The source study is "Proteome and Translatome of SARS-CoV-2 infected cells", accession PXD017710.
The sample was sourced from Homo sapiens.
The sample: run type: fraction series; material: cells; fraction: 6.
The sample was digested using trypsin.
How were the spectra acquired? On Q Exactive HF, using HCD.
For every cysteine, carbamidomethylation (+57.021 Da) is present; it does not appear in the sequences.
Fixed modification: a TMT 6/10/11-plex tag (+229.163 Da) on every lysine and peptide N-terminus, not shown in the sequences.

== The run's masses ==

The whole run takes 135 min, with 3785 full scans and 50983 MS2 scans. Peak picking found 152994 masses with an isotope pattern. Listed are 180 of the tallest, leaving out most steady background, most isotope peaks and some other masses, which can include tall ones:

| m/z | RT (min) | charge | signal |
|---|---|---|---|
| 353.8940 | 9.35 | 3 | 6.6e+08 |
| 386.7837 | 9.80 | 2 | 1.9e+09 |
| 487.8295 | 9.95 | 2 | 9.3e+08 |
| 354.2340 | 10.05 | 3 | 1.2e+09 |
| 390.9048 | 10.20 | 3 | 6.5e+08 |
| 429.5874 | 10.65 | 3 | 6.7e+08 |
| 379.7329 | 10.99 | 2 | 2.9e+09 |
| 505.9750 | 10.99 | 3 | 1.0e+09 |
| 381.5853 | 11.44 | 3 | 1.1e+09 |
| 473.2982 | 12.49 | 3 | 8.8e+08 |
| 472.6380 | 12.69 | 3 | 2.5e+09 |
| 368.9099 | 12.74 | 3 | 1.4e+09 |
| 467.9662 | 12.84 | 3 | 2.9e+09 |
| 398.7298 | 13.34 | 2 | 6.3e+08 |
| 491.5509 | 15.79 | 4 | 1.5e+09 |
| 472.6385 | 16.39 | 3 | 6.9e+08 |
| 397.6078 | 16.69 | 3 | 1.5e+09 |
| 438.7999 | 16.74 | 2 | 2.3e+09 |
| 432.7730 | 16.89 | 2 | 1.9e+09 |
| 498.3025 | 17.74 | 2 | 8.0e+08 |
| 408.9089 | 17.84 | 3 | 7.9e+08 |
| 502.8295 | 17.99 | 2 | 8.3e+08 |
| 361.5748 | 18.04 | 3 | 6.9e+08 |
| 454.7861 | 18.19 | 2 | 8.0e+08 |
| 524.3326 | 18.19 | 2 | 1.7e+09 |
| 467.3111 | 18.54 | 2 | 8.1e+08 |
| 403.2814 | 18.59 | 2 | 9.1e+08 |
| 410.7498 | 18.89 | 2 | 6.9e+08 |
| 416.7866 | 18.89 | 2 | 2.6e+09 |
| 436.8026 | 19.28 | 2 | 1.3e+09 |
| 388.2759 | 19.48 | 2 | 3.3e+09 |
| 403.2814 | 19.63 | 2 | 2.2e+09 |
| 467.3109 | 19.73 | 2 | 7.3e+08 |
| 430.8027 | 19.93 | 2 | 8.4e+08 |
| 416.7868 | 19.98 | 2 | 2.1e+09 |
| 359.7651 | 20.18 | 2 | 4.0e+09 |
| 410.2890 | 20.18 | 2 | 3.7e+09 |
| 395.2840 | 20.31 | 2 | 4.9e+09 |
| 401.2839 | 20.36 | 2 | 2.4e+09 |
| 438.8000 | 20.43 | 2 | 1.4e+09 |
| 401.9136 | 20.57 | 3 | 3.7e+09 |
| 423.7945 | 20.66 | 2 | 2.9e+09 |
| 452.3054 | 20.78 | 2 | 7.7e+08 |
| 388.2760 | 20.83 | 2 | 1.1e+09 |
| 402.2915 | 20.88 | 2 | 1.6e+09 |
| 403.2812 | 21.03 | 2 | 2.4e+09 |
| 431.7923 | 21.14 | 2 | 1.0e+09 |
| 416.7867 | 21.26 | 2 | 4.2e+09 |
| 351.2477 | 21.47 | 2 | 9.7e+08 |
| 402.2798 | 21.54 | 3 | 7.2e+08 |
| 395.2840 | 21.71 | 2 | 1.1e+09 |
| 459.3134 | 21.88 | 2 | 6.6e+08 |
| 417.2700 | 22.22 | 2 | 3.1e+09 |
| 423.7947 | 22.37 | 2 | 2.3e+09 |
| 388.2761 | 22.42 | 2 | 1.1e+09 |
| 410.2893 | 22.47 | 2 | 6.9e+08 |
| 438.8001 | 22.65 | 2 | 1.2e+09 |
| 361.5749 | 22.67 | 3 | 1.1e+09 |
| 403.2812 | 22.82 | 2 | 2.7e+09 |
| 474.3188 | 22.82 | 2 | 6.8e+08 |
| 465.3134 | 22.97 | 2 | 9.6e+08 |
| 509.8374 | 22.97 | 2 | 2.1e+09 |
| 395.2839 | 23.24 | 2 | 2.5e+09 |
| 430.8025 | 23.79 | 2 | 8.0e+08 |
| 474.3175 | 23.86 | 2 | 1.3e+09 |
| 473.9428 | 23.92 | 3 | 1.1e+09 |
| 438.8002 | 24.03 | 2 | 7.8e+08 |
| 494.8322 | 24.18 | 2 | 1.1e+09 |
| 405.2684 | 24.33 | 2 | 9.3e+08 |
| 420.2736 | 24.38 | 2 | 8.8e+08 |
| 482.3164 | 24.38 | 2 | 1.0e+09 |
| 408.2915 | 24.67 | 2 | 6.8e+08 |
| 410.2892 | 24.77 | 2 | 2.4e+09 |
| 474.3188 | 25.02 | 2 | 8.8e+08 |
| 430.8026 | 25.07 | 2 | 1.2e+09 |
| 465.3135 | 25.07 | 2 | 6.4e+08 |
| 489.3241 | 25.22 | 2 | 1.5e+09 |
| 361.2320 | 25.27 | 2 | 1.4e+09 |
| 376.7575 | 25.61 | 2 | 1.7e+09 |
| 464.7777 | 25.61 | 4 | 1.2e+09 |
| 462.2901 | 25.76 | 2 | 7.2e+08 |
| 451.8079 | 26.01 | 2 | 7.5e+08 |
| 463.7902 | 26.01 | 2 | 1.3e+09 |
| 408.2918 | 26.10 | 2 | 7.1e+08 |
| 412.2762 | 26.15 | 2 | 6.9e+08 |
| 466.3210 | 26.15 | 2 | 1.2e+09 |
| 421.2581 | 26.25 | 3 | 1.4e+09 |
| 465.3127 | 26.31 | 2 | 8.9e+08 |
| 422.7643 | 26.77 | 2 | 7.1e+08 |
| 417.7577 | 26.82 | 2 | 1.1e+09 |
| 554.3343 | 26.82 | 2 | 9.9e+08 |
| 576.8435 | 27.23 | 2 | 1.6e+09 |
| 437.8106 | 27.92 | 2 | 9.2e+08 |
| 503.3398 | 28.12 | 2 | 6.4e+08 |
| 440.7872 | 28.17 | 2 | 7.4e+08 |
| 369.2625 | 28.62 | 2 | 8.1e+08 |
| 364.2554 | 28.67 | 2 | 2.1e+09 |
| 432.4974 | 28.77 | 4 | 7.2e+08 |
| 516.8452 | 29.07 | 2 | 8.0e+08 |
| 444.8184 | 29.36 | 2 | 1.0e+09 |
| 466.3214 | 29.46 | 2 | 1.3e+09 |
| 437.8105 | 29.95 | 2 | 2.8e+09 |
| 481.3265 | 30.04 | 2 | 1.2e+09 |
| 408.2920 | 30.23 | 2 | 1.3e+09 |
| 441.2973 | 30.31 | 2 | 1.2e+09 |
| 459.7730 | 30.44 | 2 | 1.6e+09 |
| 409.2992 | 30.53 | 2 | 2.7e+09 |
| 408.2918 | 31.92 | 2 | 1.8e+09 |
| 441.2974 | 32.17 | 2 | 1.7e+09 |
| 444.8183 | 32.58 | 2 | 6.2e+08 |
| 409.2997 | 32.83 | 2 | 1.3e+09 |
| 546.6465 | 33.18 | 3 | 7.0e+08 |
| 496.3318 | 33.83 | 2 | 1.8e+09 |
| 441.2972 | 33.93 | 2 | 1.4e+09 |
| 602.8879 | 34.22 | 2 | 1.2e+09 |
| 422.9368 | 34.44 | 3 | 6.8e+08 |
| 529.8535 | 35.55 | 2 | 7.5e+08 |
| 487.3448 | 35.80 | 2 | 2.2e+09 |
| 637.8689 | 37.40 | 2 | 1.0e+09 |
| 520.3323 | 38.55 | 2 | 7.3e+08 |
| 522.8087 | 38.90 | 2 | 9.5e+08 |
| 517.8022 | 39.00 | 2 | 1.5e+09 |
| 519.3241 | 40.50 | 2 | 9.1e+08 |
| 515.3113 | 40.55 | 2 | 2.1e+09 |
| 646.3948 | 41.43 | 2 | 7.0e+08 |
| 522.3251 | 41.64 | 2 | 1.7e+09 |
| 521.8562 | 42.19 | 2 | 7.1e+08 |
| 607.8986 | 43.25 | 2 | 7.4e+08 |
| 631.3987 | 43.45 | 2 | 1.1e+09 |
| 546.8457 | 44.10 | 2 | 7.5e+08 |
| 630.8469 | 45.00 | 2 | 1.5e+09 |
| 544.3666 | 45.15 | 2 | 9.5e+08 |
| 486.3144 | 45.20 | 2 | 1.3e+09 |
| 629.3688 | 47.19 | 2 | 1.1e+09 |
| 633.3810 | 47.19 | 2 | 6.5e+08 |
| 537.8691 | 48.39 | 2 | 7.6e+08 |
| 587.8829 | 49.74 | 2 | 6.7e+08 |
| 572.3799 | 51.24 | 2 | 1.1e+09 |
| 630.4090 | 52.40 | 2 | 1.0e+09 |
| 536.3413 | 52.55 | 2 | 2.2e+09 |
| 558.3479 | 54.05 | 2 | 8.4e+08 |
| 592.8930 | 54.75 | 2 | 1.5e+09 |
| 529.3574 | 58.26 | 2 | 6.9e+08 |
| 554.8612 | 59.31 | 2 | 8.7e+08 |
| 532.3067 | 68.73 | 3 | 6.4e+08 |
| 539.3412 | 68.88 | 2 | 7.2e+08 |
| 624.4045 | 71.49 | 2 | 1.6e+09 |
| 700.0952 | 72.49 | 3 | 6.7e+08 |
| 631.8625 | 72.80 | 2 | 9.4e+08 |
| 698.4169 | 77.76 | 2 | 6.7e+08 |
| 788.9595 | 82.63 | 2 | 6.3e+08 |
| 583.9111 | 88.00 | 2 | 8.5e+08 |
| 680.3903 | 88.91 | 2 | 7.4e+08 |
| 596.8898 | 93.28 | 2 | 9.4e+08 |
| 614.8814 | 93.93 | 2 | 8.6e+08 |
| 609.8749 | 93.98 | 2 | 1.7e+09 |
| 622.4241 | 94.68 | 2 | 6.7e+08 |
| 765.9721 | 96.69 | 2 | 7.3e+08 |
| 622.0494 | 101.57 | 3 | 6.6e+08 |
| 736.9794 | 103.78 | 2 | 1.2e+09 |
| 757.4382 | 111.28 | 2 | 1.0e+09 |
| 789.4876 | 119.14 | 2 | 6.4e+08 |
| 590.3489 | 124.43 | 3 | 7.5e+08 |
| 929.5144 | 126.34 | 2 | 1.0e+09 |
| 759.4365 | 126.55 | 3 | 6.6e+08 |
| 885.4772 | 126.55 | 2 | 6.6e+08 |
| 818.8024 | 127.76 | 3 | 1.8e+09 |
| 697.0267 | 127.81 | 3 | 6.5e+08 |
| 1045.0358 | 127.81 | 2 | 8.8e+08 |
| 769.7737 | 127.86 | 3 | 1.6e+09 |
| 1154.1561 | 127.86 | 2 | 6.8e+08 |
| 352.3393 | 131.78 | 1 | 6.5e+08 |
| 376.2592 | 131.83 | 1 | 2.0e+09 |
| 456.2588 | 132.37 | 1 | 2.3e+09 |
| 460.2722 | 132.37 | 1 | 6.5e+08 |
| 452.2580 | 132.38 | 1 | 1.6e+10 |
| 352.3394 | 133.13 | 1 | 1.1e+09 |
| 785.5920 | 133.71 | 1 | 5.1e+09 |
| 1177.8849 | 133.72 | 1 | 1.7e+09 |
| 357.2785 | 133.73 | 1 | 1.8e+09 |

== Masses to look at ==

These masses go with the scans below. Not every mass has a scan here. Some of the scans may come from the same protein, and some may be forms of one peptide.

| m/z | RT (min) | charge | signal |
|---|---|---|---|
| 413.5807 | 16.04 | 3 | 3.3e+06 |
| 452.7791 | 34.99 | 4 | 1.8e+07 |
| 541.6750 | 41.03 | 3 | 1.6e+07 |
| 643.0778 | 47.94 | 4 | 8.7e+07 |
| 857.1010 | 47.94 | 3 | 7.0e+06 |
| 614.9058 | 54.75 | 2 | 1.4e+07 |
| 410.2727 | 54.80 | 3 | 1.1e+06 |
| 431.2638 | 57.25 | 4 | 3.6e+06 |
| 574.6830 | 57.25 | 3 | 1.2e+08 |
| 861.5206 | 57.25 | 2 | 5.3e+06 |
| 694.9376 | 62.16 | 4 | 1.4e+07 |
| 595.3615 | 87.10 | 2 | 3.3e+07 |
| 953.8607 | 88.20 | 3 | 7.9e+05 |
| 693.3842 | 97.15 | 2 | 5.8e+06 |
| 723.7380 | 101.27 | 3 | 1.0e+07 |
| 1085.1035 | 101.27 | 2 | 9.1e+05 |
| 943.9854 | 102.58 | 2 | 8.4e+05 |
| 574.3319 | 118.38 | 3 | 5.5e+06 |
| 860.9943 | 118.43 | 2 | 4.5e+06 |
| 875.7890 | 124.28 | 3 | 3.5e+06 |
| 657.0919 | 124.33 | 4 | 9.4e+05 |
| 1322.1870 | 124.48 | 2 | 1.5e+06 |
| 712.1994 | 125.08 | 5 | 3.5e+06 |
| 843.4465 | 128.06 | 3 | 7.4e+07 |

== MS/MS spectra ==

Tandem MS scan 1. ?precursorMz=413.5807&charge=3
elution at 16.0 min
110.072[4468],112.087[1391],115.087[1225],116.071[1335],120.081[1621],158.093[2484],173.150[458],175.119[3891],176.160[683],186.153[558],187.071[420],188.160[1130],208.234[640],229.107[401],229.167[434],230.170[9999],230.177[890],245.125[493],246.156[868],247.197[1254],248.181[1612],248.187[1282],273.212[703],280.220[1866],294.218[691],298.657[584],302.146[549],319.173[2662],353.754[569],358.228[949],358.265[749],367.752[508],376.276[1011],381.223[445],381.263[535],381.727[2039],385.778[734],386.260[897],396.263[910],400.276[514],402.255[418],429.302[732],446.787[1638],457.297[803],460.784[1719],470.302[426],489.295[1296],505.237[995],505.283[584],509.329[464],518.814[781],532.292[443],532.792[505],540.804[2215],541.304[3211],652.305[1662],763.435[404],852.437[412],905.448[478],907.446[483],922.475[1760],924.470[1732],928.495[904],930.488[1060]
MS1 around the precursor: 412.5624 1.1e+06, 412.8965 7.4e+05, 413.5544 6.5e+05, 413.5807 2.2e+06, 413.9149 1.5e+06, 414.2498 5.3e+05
Top hit: KFGQ(deam)GSR [very high, 99%]
Annotation: y1 (175.119), y3 (319.173), y5 (505.237), y6 (652.305), b1^2 (294.218), b2^2 (367.752), b3^2 (396.263), b4^2 (460.784), b5^2 (489.295), y1-17 (158.093), y2-17 (245.125), y3-17 (302.146), immonium R-17 (112.087), immonium F (120.081), whole tag (230.170)

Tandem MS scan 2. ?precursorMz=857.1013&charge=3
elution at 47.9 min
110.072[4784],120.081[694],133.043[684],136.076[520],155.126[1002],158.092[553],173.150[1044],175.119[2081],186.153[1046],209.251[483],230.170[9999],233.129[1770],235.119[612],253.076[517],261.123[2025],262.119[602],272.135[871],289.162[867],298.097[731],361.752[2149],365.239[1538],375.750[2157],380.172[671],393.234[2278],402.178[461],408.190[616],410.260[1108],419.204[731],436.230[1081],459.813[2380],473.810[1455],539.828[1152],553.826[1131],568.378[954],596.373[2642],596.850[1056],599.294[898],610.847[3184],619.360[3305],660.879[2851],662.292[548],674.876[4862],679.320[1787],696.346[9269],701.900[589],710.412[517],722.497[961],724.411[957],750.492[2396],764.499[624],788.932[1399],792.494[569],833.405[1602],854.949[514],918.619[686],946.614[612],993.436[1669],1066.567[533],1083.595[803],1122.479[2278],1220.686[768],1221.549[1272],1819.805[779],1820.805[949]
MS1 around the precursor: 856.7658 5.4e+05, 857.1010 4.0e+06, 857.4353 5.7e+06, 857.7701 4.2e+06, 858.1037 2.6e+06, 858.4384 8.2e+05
Top hit: YKPVCNQVECHPYFNR [very high, 99%]
Annotation: y1 (175.119), y2 (289.162), y3 (436.230), y4 (599.294), y5 (696.346), y6 (833.405), y7 (993.436), y8 (1122.479), y9 (1221.549), y14 (1819.805), b1 (393.234), b2 (750.492), b2^2 (375.750), b4 (946.614), b4^2 (473.810), b5^2 (553.826), b6 (1220.686), b6^2 (610.847), b7^2 (674.876), b8^2 (724.411), b9^2 (788.932), y1-17 (158.092), y2-17 (272.135), y3-17 (419.204), y5-17 (679.320), a1 (365.239), a2 (722.497), a4 (918.619), internal PY-28 (233.129), internal HP (235.119), internal PY (261.123), internal FN (262.119), internal CH (298.097), internal PYF (408.190), immonium H (110.072), immonium F (120.081), immonium C(cam) (133.043), immonium Y (136.076), whole tag (230.170), y14 isotope (1820.805)

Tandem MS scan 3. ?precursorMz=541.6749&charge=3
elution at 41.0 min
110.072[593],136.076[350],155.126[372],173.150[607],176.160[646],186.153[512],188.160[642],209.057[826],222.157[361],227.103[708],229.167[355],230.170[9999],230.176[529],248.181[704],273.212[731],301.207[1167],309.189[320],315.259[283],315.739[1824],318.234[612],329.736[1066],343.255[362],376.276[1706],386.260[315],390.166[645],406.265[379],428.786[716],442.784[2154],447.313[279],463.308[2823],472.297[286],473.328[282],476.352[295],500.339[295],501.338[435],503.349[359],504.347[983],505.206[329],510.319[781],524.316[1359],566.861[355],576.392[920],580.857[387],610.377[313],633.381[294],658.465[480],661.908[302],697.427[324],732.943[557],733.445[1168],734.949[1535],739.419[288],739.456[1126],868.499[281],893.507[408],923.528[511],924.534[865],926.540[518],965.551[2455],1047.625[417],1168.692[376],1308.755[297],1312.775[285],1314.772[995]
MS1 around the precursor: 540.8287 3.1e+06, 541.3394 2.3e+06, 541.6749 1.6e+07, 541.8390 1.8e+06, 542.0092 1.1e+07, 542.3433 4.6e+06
Top hit: AKPEYISK [very high, 99%]
Annotation: y1 (376.276), y2 (463.308), y3 (576.392), y4 (739.456), y5 (868.499), y6 (965.551), y7^2 (661.908), b1 (301.207), b2 (658.465), b2^2 (329.736), b4^2 (442.784), b5 (1047.625), b5^2 (524.316), b6^2 (580.857), a1 (273.212), internal PEY (390.166), immonium Y (136.076), whole tag (230.170)

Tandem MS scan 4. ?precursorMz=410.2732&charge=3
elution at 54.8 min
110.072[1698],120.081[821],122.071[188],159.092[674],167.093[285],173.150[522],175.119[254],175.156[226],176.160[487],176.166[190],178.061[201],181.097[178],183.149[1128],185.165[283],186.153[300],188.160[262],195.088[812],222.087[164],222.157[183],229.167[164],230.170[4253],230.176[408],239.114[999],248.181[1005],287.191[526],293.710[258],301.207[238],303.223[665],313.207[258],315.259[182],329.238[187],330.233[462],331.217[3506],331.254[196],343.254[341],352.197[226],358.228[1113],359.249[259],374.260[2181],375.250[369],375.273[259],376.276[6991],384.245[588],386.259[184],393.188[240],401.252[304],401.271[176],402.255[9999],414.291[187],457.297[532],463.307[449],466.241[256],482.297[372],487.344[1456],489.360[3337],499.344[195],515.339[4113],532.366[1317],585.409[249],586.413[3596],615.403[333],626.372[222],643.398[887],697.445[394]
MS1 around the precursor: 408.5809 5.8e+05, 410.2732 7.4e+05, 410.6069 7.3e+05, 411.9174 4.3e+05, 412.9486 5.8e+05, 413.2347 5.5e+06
Top hit: TALQPLK [very high, 99%]
Annotation: y1 (376.276), y2 (489.360), y3 (586.413), y3^2 (293.710), b1 (331.217), b2 (402.255), b3 (515.339), b4 (643.398), y1-17 (359.249), y4-17 (697.445), b2-18 (384.245), b4-17 (626.372), a1 (303.223), a2 (374.260), a3 (487.344), a4 (615.403), whole tag (230.170)

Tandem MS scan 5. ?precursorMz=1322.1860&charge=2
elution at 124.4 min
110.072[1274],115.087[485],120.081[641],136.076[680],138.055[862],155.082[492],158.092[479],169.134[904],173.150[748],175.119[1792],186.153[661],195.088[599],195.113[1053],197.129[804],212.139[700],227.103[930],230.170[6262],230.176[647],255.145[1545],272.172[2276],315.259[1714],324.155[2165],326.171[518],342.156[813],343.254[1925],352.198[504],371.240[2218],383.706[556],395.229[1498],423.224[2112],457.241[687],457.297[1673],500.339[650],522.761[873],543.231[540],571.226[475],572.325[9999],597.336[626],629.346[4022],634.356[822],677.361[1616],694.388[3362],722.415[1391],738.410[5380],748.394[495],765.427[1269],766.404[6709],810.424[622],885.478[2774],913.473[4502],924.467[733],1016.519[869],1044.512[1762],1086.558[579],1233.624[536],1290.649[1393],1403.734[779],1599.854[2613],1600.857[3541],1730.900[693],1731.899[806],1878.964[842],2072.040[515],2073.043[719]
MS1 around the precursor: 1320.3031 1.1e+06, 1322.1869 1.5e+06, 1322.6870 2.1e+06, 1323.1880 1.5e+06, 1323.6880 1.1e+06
Top hit: LNDGHFMPVLGFGTYAPPEVPR [very high, 99%]
Annotation: y1 (175.119), y2 (272.172), y3 (371.240), y5 (597.336), y6 (694.388), y7 (765.427), y10 (1086.558), y11 (1233.624), y12 (1290.649), y13 (1403.734), y15 (1599.854), y16 (1730.900), y19 (2072.040), b1 (343.254), b2 (457.297), b3 (572.325), b4 (629.346), b5 (766.404), b6 (913.473), b7 (1044.512), y1-17 (158.092), y2-17 (255.145), y6-17 (677.361), b5-18 (748.394), a1 (315.259), a5 (738.410), a6 (885.478), a7 (1016.519), internal PV-28 (169.134), internal GH (195.088), internal PP (195.113), internal PV (197.129), internal PE (227.103), internal PPE (324.155), internal PEV (326.171), internal GHF (342.156), internal PPEV (423.224), immonium H (110.072), immonium F (120.081), immonium Y (136.076), whole tag (230.170), y15 isotope (1600.857), y16 isotope (1731.899), y19 isotope (2073.043)

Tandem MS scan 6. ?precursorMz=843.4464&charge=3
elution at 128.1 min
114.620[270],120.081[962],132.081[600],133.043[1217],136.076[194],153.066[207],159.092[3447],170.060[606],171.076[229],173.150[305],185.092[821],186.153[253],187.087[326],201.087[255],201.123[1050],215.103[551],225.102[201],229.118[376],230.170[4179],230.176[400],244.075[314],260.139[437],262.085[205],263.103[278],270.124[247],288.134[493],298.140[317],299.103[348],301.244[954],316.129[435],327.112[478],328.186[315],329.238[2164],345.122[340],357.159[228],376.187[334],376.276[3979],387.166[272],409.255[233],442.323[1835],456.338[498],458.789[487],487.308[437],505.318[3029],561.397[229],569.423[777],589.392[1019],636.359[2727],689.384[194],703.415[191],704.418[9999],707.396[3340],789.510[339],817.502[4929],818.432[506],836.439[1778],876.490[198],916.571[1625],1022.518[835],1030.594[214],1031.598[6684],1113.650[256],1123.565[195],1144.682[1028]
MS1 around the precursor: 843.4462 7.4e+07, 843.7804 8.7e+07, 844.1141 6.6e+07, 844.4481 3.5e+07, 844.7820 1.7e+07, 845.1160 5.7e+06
Top hit: VIFDIVDLCTTWEAMEK [very high, 99%]
Annotation: y1 (376.276), y2 (505.318), y3 (636.359), y4 (707.396), y5 (836.439), y6 (1022.518), y7 (1123.565), b1 (329.238), b2 (442.323), b3 (589.392), b4 (704.418), b5 (817.502), b6 (916.571), b7 (1031.598), b8 (1144.682), y2-18 (487.308), y4-18 (689.384), y5-18 (818.432), a1 (301.244), a3 (561.397), a5 (789.510), internal EA (201.087), internal DI-28 (201.123), internal VD (215.103), internal DI (229.118), internal CT-18 (244.075), internal TW-28 (260.139), internal CT (262.085), internal FD (263.103), internal TW-18 (270.124), internal TW (288.134), internal WE (316.129), internal DIV (328.186), internal IFD (376.187), internal WEA (387.166), immonium F (120.081), immonium C(cam) (133.043), immonium W (159.092), whole tag (230.170)

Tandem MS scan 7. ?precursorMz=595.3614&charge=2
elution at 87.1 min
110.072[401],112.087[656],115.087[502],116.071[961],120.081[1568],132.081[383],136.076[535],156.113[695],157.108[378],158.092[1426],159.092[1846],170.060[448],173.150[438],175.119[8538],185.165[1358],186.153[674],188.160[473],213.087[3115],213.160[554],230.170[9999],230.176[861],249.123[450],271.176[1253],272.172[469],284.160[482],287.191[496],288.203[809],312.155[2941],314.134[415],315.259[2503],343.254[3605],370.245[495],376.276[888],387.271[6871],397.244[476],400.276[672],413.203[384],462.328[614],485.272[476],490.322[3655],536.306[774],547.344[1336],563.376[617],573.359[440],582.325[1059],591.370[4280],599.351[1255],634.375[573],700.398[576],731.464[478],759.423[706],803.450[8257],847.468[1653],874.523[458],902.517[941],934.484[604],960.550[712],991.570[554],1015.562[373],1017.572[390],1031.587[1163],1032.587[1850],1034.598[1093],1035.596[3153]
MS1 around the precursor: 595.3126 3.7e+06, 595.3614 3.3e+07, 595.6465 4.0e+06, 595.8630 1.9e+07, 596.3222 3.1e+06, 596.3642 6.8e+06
Top hit: LFTPDVIR [very high, 99%]
Annotation: y1 (175.119), y2 (288.203), y3 (387.271), y5 (599.351), y6 (700.398), y7 (847.468), b1 (343.254), b2 (490.322), b3 (591.370), b5 (803.450), b6 (902.517), y1-18 (157.108), y1-17 (158.092), y2-17 (271.176), y3-17 (370.245), y4-17 (485.272), y5-17 (582.325), b3-18 (573.359), a1 (315.259), a2 (462.328), a3 (563.376), a6 (874.523), internal VI-28 (185.165), internal PD (213.087), internal VI (213.160), internal FT (249.123), internal PDV (312.155), internal TPD (314.134), internal TPDV (413.203), immonium R-17 (112.087), immonium F (120.081), whole tag (230.170)

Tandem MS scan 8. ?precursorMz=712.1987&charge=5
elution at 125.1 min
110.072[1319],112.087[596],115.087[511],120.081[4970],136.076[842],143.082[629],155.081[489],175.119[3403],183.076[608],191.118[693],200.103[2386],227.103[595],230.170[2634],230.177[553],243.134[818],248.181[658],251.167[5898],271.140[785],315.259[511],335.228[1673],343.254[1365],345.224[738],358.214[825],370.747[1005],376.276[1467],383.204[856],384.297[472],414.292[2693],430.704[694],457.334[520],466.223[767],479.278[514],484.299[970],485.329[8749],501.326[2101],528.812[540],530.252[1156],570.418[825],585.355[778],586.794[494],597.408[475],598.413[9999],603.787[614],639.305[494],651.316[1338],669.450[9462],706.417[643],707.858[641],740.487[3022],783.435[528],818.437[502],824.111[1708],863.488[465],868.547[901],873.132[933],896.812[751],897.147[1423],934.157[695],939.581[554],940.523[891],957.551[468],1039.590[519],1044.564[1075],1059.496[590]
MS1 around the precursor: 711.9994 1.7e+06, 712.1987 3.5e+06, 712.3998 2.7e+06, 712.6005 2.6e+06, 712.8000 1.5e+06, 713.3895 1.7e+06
Top hit: LAALAAQAFPERPHENAQLELVLEVDGLRR with an M+1 precursor [very high, 98%]
Annotation: y1 (175.119), y4 (501.326), y4^2 (251.167), y6^2 (358.214), y8 (957.551), y8^2 (479.278), y9^2 (528.812), y10^2 (585.355), y12^2 (706.417), y18^2 (1044.564), y21^3 (824.111), y22^3 (873.132), y23^3 (896.812), b1 (343.254), b2 (414.292), b3 (485.329), b4 (598.413), b5 (669.450), b6 (740.487), b7 (868.547), b8 (939.581), y4-17 (484.299), y8-17 (940.523), y9-17 (1039.590), a1 (315.259), a3 (457.334), a4 (570.418), internal AA-28 (115.087), internal AA (143.082), internal AQ (200.103), internal PE (227.103), internal LE (243.134), internal AAQ (271.140), internal PER (383.204), immonium H (110.072), immonium R-17 (112.087), immonium F (120.081), whole tag (230.170), y23^3 isotope (897.147)

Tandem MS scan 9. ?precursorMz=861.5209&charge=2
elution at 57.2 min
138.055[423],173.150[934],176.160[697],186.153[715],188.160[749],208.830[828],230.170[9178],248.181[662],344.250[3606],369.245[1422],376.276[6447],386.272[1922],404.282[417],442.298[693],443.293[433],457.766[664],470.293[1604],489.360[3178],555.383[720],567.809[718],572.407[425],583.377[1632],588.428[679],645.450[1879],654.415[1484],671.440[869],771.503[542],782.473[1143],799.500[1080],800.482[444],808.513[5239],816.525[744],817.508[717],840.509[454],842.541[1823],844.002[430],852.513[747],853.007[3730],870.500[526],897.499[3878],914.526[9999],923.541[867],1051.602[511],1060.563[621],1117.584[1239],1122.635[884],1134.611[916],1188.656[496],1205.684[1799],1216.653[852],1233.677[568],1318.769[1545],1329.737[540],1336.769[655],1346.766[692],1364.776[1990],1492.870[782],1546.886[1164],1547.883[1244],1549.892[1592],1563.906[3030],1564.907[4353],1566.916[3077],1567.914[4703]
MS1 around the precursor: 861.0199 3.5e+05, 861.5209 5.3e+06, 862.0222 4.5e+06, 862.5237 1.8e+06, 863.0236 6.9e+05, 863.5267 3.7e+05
Top hit: RTIAQDYGVLK [very high, 99%]
Annotation: y1 (376.276), y2 (489.360), y3 (588.428), y4 (645.450), y5 (808.513), y6 (923.541), y7 (1051.602), y8 (1122.635), y10 (1336.769), b1 (386.272), b4 (671.440), b5 (799.500), b6 (914.526), b6^2 (457.766), b8 (1134.611), b8^2 (567.809), b9 (1233.677), b10 (1346.766), y10-18 (1318.769), b2-17 (470.293), b3-17 (583.377), b4-17 (654.415), b5-17 (782.473), b6-17 (897.499), b7-17 (1060.563), b8-17 (1117.584), b9-17 (1216.653), b10-17 (1329.737), a3 (572.407), a5 (771.503), a9 (1205.684), precursor-18^2 (852.513), precursor-17^2 (853.007), whole tag (230.170)

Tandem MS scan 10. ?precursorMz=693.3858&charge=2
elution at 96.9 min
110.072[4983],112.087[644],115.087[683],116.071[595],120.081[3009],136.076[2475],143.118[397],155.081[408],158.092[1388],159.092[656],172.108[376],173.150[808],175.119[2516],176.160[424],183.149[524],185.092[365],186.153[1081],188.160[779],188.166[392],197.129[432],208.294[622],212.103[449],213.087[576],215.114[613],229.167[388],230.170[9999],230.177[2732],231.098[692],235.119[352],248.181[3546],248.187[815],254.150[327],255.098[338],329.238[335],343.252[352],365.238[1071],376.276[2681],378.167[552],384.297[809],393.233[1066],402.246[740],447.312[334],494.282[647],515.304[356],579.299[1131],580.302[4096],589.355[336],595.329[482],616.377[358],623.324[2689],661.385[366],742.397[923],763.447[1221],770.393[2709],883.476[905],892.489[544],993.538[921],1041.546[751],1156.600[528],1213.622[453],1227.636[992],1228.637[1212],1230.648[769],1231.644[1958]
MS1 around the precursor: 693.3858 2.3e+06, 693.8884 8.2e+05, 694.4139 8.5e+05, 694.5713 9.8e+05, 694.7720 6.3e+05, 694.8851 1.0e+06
Top hit: YTEFLTGLGR [very high, 99%]
Annotation: y1 (175.119), y4 (402.246), y6 (616.377), y7 (763.447), y8 (892.489), y9 (993.538), b1 (393.233), b2 (494.282), b3 (623.324), b4 (770.393), b5 (883.476), b7 (1041.546), y1-17 (158.092), y2-17 (215.114), a1 (365.238), a3 (595.329), a4 (742.397), internal TEF (378.167), immonium R-17 (112.087), immonium F (120.081), immonium Y (136.076), whole tag (230.170)

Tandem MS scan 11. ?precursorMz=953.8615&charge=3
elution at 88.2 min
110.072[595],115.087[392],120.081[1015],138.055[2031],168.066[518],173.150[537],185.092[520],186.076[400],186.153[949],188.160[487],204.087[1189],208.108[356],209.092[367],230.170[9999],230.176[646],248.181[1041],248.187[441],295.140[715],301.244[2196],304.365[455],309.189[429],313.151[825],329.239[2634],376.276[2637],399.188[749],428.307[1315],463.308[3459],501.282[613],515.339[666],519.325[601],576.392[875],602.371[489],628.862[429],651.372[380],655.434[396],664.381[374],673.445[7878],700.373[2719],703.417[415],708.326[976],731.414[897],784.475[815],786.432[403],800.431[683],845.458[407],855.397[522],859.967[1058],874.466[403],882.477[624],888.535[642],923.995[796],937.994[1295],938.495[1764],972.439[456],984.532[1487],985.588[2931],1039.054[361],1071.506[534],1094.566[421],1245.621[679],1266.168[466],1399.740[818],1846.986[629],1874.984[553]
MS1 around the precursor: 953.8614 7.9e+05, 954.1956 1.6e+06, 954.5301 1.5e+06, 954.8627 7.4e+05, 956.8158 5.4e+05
Top hit: VVSSEGGRPSVDLSFQPSQPLSK [very high, 99%]
Annotation: y1 (376.276), y2 (463.308), y3 (576.392), y4 (673.445), y6 (888.535), y7 (985.588), y22^2 (1266.168), b1 (329.239), b2 (428.307), b3 (515.339), b4 (602.371), b5 (731.414), b7 (845.458), b8^2 (501.282), b12 (1399.740), b12^2 (700.373), b14^2 (800.431), b16 (1874.984), b16^2 (937.994), y4-18 (655.434), y5-17 (784.475), b8-17 (984.532), a1 (301.244), a5 (703.417), a16 (1846.986), internal PS (185.092), internal QPS-18 (295.140), internal QPS (313.151), internal PSVD (399.188), immonium F (120.081), whole tag (230.170), b16^2 isotope (938.495)

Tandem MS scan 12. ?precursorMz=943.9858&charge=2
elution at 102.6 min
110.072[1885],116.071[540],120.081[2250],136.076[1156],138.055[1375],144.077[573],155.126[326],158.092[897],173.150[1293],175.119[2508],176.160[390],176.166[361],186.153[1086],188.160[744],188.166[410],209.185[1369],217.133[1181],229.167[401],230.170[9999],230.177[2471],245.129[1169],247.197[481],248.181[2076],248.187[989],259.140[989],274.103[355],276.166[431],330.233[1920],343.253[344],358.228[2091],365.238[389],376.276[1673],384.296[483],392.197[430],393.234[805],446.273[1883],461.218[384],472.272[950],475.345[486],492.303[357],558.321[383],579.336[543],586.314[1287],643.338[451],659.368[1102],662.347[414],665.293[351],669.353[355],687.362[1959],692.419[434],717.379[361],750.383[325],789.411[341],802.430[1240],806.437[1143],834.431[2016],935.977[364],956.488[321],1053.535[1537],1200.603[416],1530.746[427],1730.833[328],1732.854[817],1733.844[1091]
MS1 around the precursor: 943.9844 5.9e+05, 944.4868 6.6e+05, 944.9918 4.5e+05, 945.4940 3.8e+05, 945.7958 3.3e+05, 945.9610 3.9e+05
Top hit: QNNTFPFFSEGITR [very high, 99%]
Annotation: y1 (175.119), y2 (276.166), y4 (446.273), y6 (662.347), y8 (956.488), y9 (1053.535), y10 (1200.603), b1 (358.228), b2 (472.272), b3 (586.314), b4 (687.362), b5 (834.431), y1-17 (158.092), y2-17 (259.140), b4-18 (669.353), a1 (330.233), a3 (558.321), a4 (659.368), a5 (806.437), internal SEG (274.103), internal FPF (392.197), internal PFFSEG (665.293), immonium F (120.081), whole tag (230.170)

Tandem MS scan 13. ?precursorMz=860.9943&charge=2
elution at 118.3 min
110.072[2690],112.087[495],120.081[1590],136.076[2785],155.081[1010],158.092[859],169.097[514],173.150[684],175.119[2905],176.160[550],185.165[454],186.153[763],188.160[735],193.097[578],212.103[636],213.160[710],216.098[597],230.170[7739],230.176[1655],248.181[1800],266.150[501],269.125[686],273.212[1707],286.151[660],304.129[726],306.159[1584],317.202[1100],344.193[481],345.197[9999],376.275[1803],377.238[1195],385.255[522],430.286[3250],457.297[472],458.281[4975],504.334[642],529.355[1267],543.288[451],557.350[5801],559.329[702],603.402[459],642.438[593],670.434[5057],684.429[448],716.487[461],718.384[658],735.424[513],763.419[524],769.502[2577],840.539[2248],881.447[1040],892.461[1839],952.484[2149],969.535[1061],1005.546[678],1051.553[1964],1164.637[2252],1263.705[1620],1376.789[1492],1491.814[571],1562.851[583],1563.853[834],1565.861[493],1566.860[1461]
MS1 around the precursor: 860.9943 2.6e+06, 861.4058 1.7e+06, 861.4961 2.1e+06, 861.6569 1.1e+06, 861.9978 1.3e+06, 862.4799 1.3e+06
Top hit: DIVLVAYSALGSQR [very high, 99%]
Annotation: y1 (175.119), y7 (718.384), y8 (881.447), y9 (952.484), y10 (1051.553), y11 (1164.637), y12 (1263.705), y13 (1376.789), b1 (345.197), b2 (458.281), b3 (557.350), b4 (670.434), b5 (769.502), b6 (840.539), y1-17 (158.092), y2-17 (286.151), y5-17 (543.288), a1 (317.202), a2 (430.286), a3 (529.355), a4 (642.438), internal IV-28 (185.165), internal IV (213.160), internal SQ (216.098), immonium R-17 (112.087), immonium Y (136.076), whole tag (230.170)

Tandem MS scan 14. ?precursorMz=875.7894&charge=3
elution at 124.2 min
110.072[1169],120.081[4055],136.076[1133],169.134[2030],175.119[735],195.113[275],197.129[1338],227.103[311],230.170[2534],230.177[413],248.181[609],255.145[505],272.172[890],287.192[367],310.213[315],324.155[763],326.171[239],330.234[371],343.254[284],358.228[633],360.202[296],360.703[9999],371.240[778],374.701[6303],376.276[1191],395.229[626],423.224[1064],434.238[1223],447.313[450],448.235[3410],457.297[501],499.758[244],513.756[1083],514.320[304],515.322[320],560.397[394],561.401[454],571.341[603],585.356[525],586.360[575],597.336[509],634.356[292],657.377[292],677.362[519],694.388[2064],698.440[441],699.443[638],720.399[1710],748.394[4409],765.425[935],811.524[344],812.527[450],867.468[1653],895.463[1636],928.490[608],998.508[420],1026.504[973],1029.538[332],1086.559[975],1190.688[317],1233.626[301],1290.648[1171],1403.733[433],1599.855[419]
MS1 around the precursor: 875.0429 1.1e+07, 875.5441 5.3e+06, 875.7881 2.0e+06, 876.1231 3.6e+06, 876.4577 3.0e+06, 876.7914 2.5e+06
Relative to scan 5, this peptide measures about 18.01 Da lighter. Shared peaks include that scan's y5, y6, y7, y10, y11, y12, y13 and y15. Moved by the same mass: that scan's b5 to 748.394, b6 to 895.463, b7 to 1026.504.
Top hit: LND(-h2o)GHFMPVLGFGTYAPPEVPR [high, 85%]; or another sequence or form [very low, 15%]
Annotation: y1 (175.119), y2 (272.172), y3 (371.240), y5 (597.336), y6 (694.388), y7 (765.425), y8 (928.490), y9 (1029.538), y10 (1086.559), y11 (1233.626), y12 (1290.648), y13 (1403.733), y15 (1599.855), b1 (343.254), b2 (457.297), b5 (748.394), b5^2 (374.701), b6 (895.463), b6^2 (448.235), b7 (1026.504), b7^2 (513.756), y2-17 (255.145), y6-17 (677.362), a5 (720.399), a6 (867.468), a7 (998.508), internal PV-28 (169.134), internal PP (195.113), internal PV (197.129), internal PE (227.103), internal PVL (310.213), internal PPE (324.155), internal PEV (326.171), internal PPEV (423.224), immonium H (110.072), immonium F (120.081), immonium Y (136.076), whole tag (230.170)

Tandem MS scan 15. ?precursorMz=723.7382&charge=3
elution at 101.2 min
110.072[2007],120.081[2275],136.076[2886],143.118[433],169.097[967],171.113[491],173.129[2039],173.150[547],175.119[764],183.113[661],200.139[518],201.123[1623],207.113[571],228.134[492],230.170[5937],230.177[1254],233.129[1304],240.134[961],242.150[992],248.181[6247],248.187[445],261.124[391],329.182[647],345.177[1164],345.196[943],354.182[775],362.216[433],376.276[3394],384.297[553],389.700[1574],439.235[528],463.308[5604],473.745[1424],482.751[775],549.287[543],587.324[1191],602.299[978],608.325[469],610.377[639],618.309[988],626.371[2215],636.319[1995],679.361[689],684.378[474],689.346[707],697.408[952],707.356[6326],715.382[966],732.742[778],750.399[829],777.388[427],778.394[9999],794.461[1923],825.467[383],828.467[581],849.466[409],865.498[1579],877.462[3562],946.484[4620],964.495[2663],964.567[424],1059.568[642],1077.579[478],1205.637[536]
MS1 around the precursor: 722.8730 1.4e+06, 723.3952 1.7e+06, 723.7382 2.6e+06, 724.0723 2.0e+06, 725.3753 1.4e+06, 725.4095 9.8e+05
Top hit: DFGSAAVSLQVAAPYSK [very high, 99%]
Annotation: y1 (376.276), y2 (463.308), y3 (626.371), y4^2 (362.216), y5 (794.461), y6 (865.498), y7 (964.567), b1 (345.196), b3 (549.287), b4 (636.319), b5 (707.356), b6 (778.394), b7 (877.462), b8 (964.495), b9 (1077.579), b10 (1205.637), b4-18 (618.309), b5-18 (689.346), b8-18 (946.484), b9-18 (1059.568), a4 (608.325), a5 (679.361), a6 (750.399), a7 (849.466), internal AV-28 (143.118), internal AP (169.097), internal AV (171.113), internal SL-28 (173.129), internal SL-18 (183.113), internal QV-28 (200.139), internal SL (201.123), internal QV (228.134), internal PY-28 (233.129), internal AAP (240.134), internal LQ (242.150), internal PY (261.124), internal SLQ (329.182), immonium F (120.081), immonium Y (136.076), whole tag (230.170)

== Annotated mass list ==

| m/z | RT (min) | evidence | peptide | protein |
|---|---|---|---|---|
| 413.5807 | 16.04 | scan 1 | KFGQ(deam)GSR | RPS29 |
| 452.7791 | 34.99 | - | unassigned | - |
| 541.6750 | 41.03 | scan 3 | AKPEYISK | GNL2 |
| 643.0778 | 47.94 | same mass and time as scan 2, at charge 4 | YKPVCNQVECHPYFNR | AKR1C3 |
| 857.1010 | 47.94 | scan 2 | YKPVCNQVECHPYFNR | AKR1C3 |
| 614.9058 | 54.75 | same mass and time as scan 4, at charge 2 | TALQPLK | CD276 |
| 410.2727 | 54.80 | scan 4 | TALQPLK | CD276 |
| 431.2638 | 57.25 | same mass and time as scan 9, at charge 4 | RTIAQDYGVLK | PRDX1 |
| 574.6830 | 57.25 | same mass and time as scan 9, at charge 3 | RTIAQDYGVLK | PRDX1 |
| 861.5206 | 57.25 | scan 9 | RTIAQDYGVLK | PRDX1 |
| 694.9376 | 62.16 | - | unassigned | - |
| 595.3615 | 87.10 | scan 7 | LFTPDVIR | ME2 |
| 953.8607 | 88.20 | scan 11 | VVSSEGGRPSVDLSFQPSQPLSK | TSC2 |
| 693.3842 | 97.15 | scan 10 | YTEFLTGLGR | TSC2 |
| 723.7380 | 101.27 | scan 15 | DFGSAAVSLQVAAPYSK | CD276 |
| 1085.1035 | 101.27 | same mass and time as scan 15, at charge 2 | DFGSAAVSLQVAAPYSK | CD276 |
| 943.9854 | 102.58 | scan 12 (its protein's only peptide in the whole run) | QNNTFPFFSEGITR | TBC1D2 (rests on one peptide) |
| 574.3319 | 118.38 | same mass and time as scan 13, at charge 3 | DIVLVAYSALGSQR | AKR1C3 (or a close relative) |
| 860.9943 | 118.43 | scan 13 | DIVLVAYSALGSQR | AKR1C3 (or a close relative) |
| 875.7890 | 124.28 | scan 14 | LND(-h2o)GHFMPVLGFGTYAPPEVPR | AKR1C3 (or a close relative) |
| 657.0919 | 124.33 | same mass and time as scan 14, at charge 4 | LND(-h2o)GHFMPVLGFGTYAPPEVPR | AKR1C3 (or a close relative) |
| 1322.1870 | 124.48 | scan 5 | LNDGHFMPVLGFGTYAPPEVPR | AKR1C3 (or a close relative) |
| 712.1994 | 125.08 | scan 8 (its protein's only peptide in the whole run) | LAALAAQAFPERPHENAQLELVLEVDGLRR with an M+1 precursor | TRIM3 (rests on one peptide) |
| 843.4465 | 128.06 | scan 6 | VIFDIVDLCTTWEAMEK | AKR1C3 |

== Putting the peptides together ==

- Scans 2, 5, 6, 13 and 14: 4 peptides of Aldo-keto reductase family 1 member C3 (AKR1C3, P42330). These scans cover residues 10-31, 137-153, 184-199 and 210-223 of its 323 residues. 2 of the peptides could also come from a close relative.
- Scans 4 and 15: 2 peptides of CD276 antigen (CD276, Q5ZPR3). These scans cover residues 128-144 and 515-521 of its 534 residues.
- Scans 10 and 11: 2 peptides of Tuberin (TSC2, P49815). These scans cover residues 1362-1384 and 1571-1580 of its 1807 residues.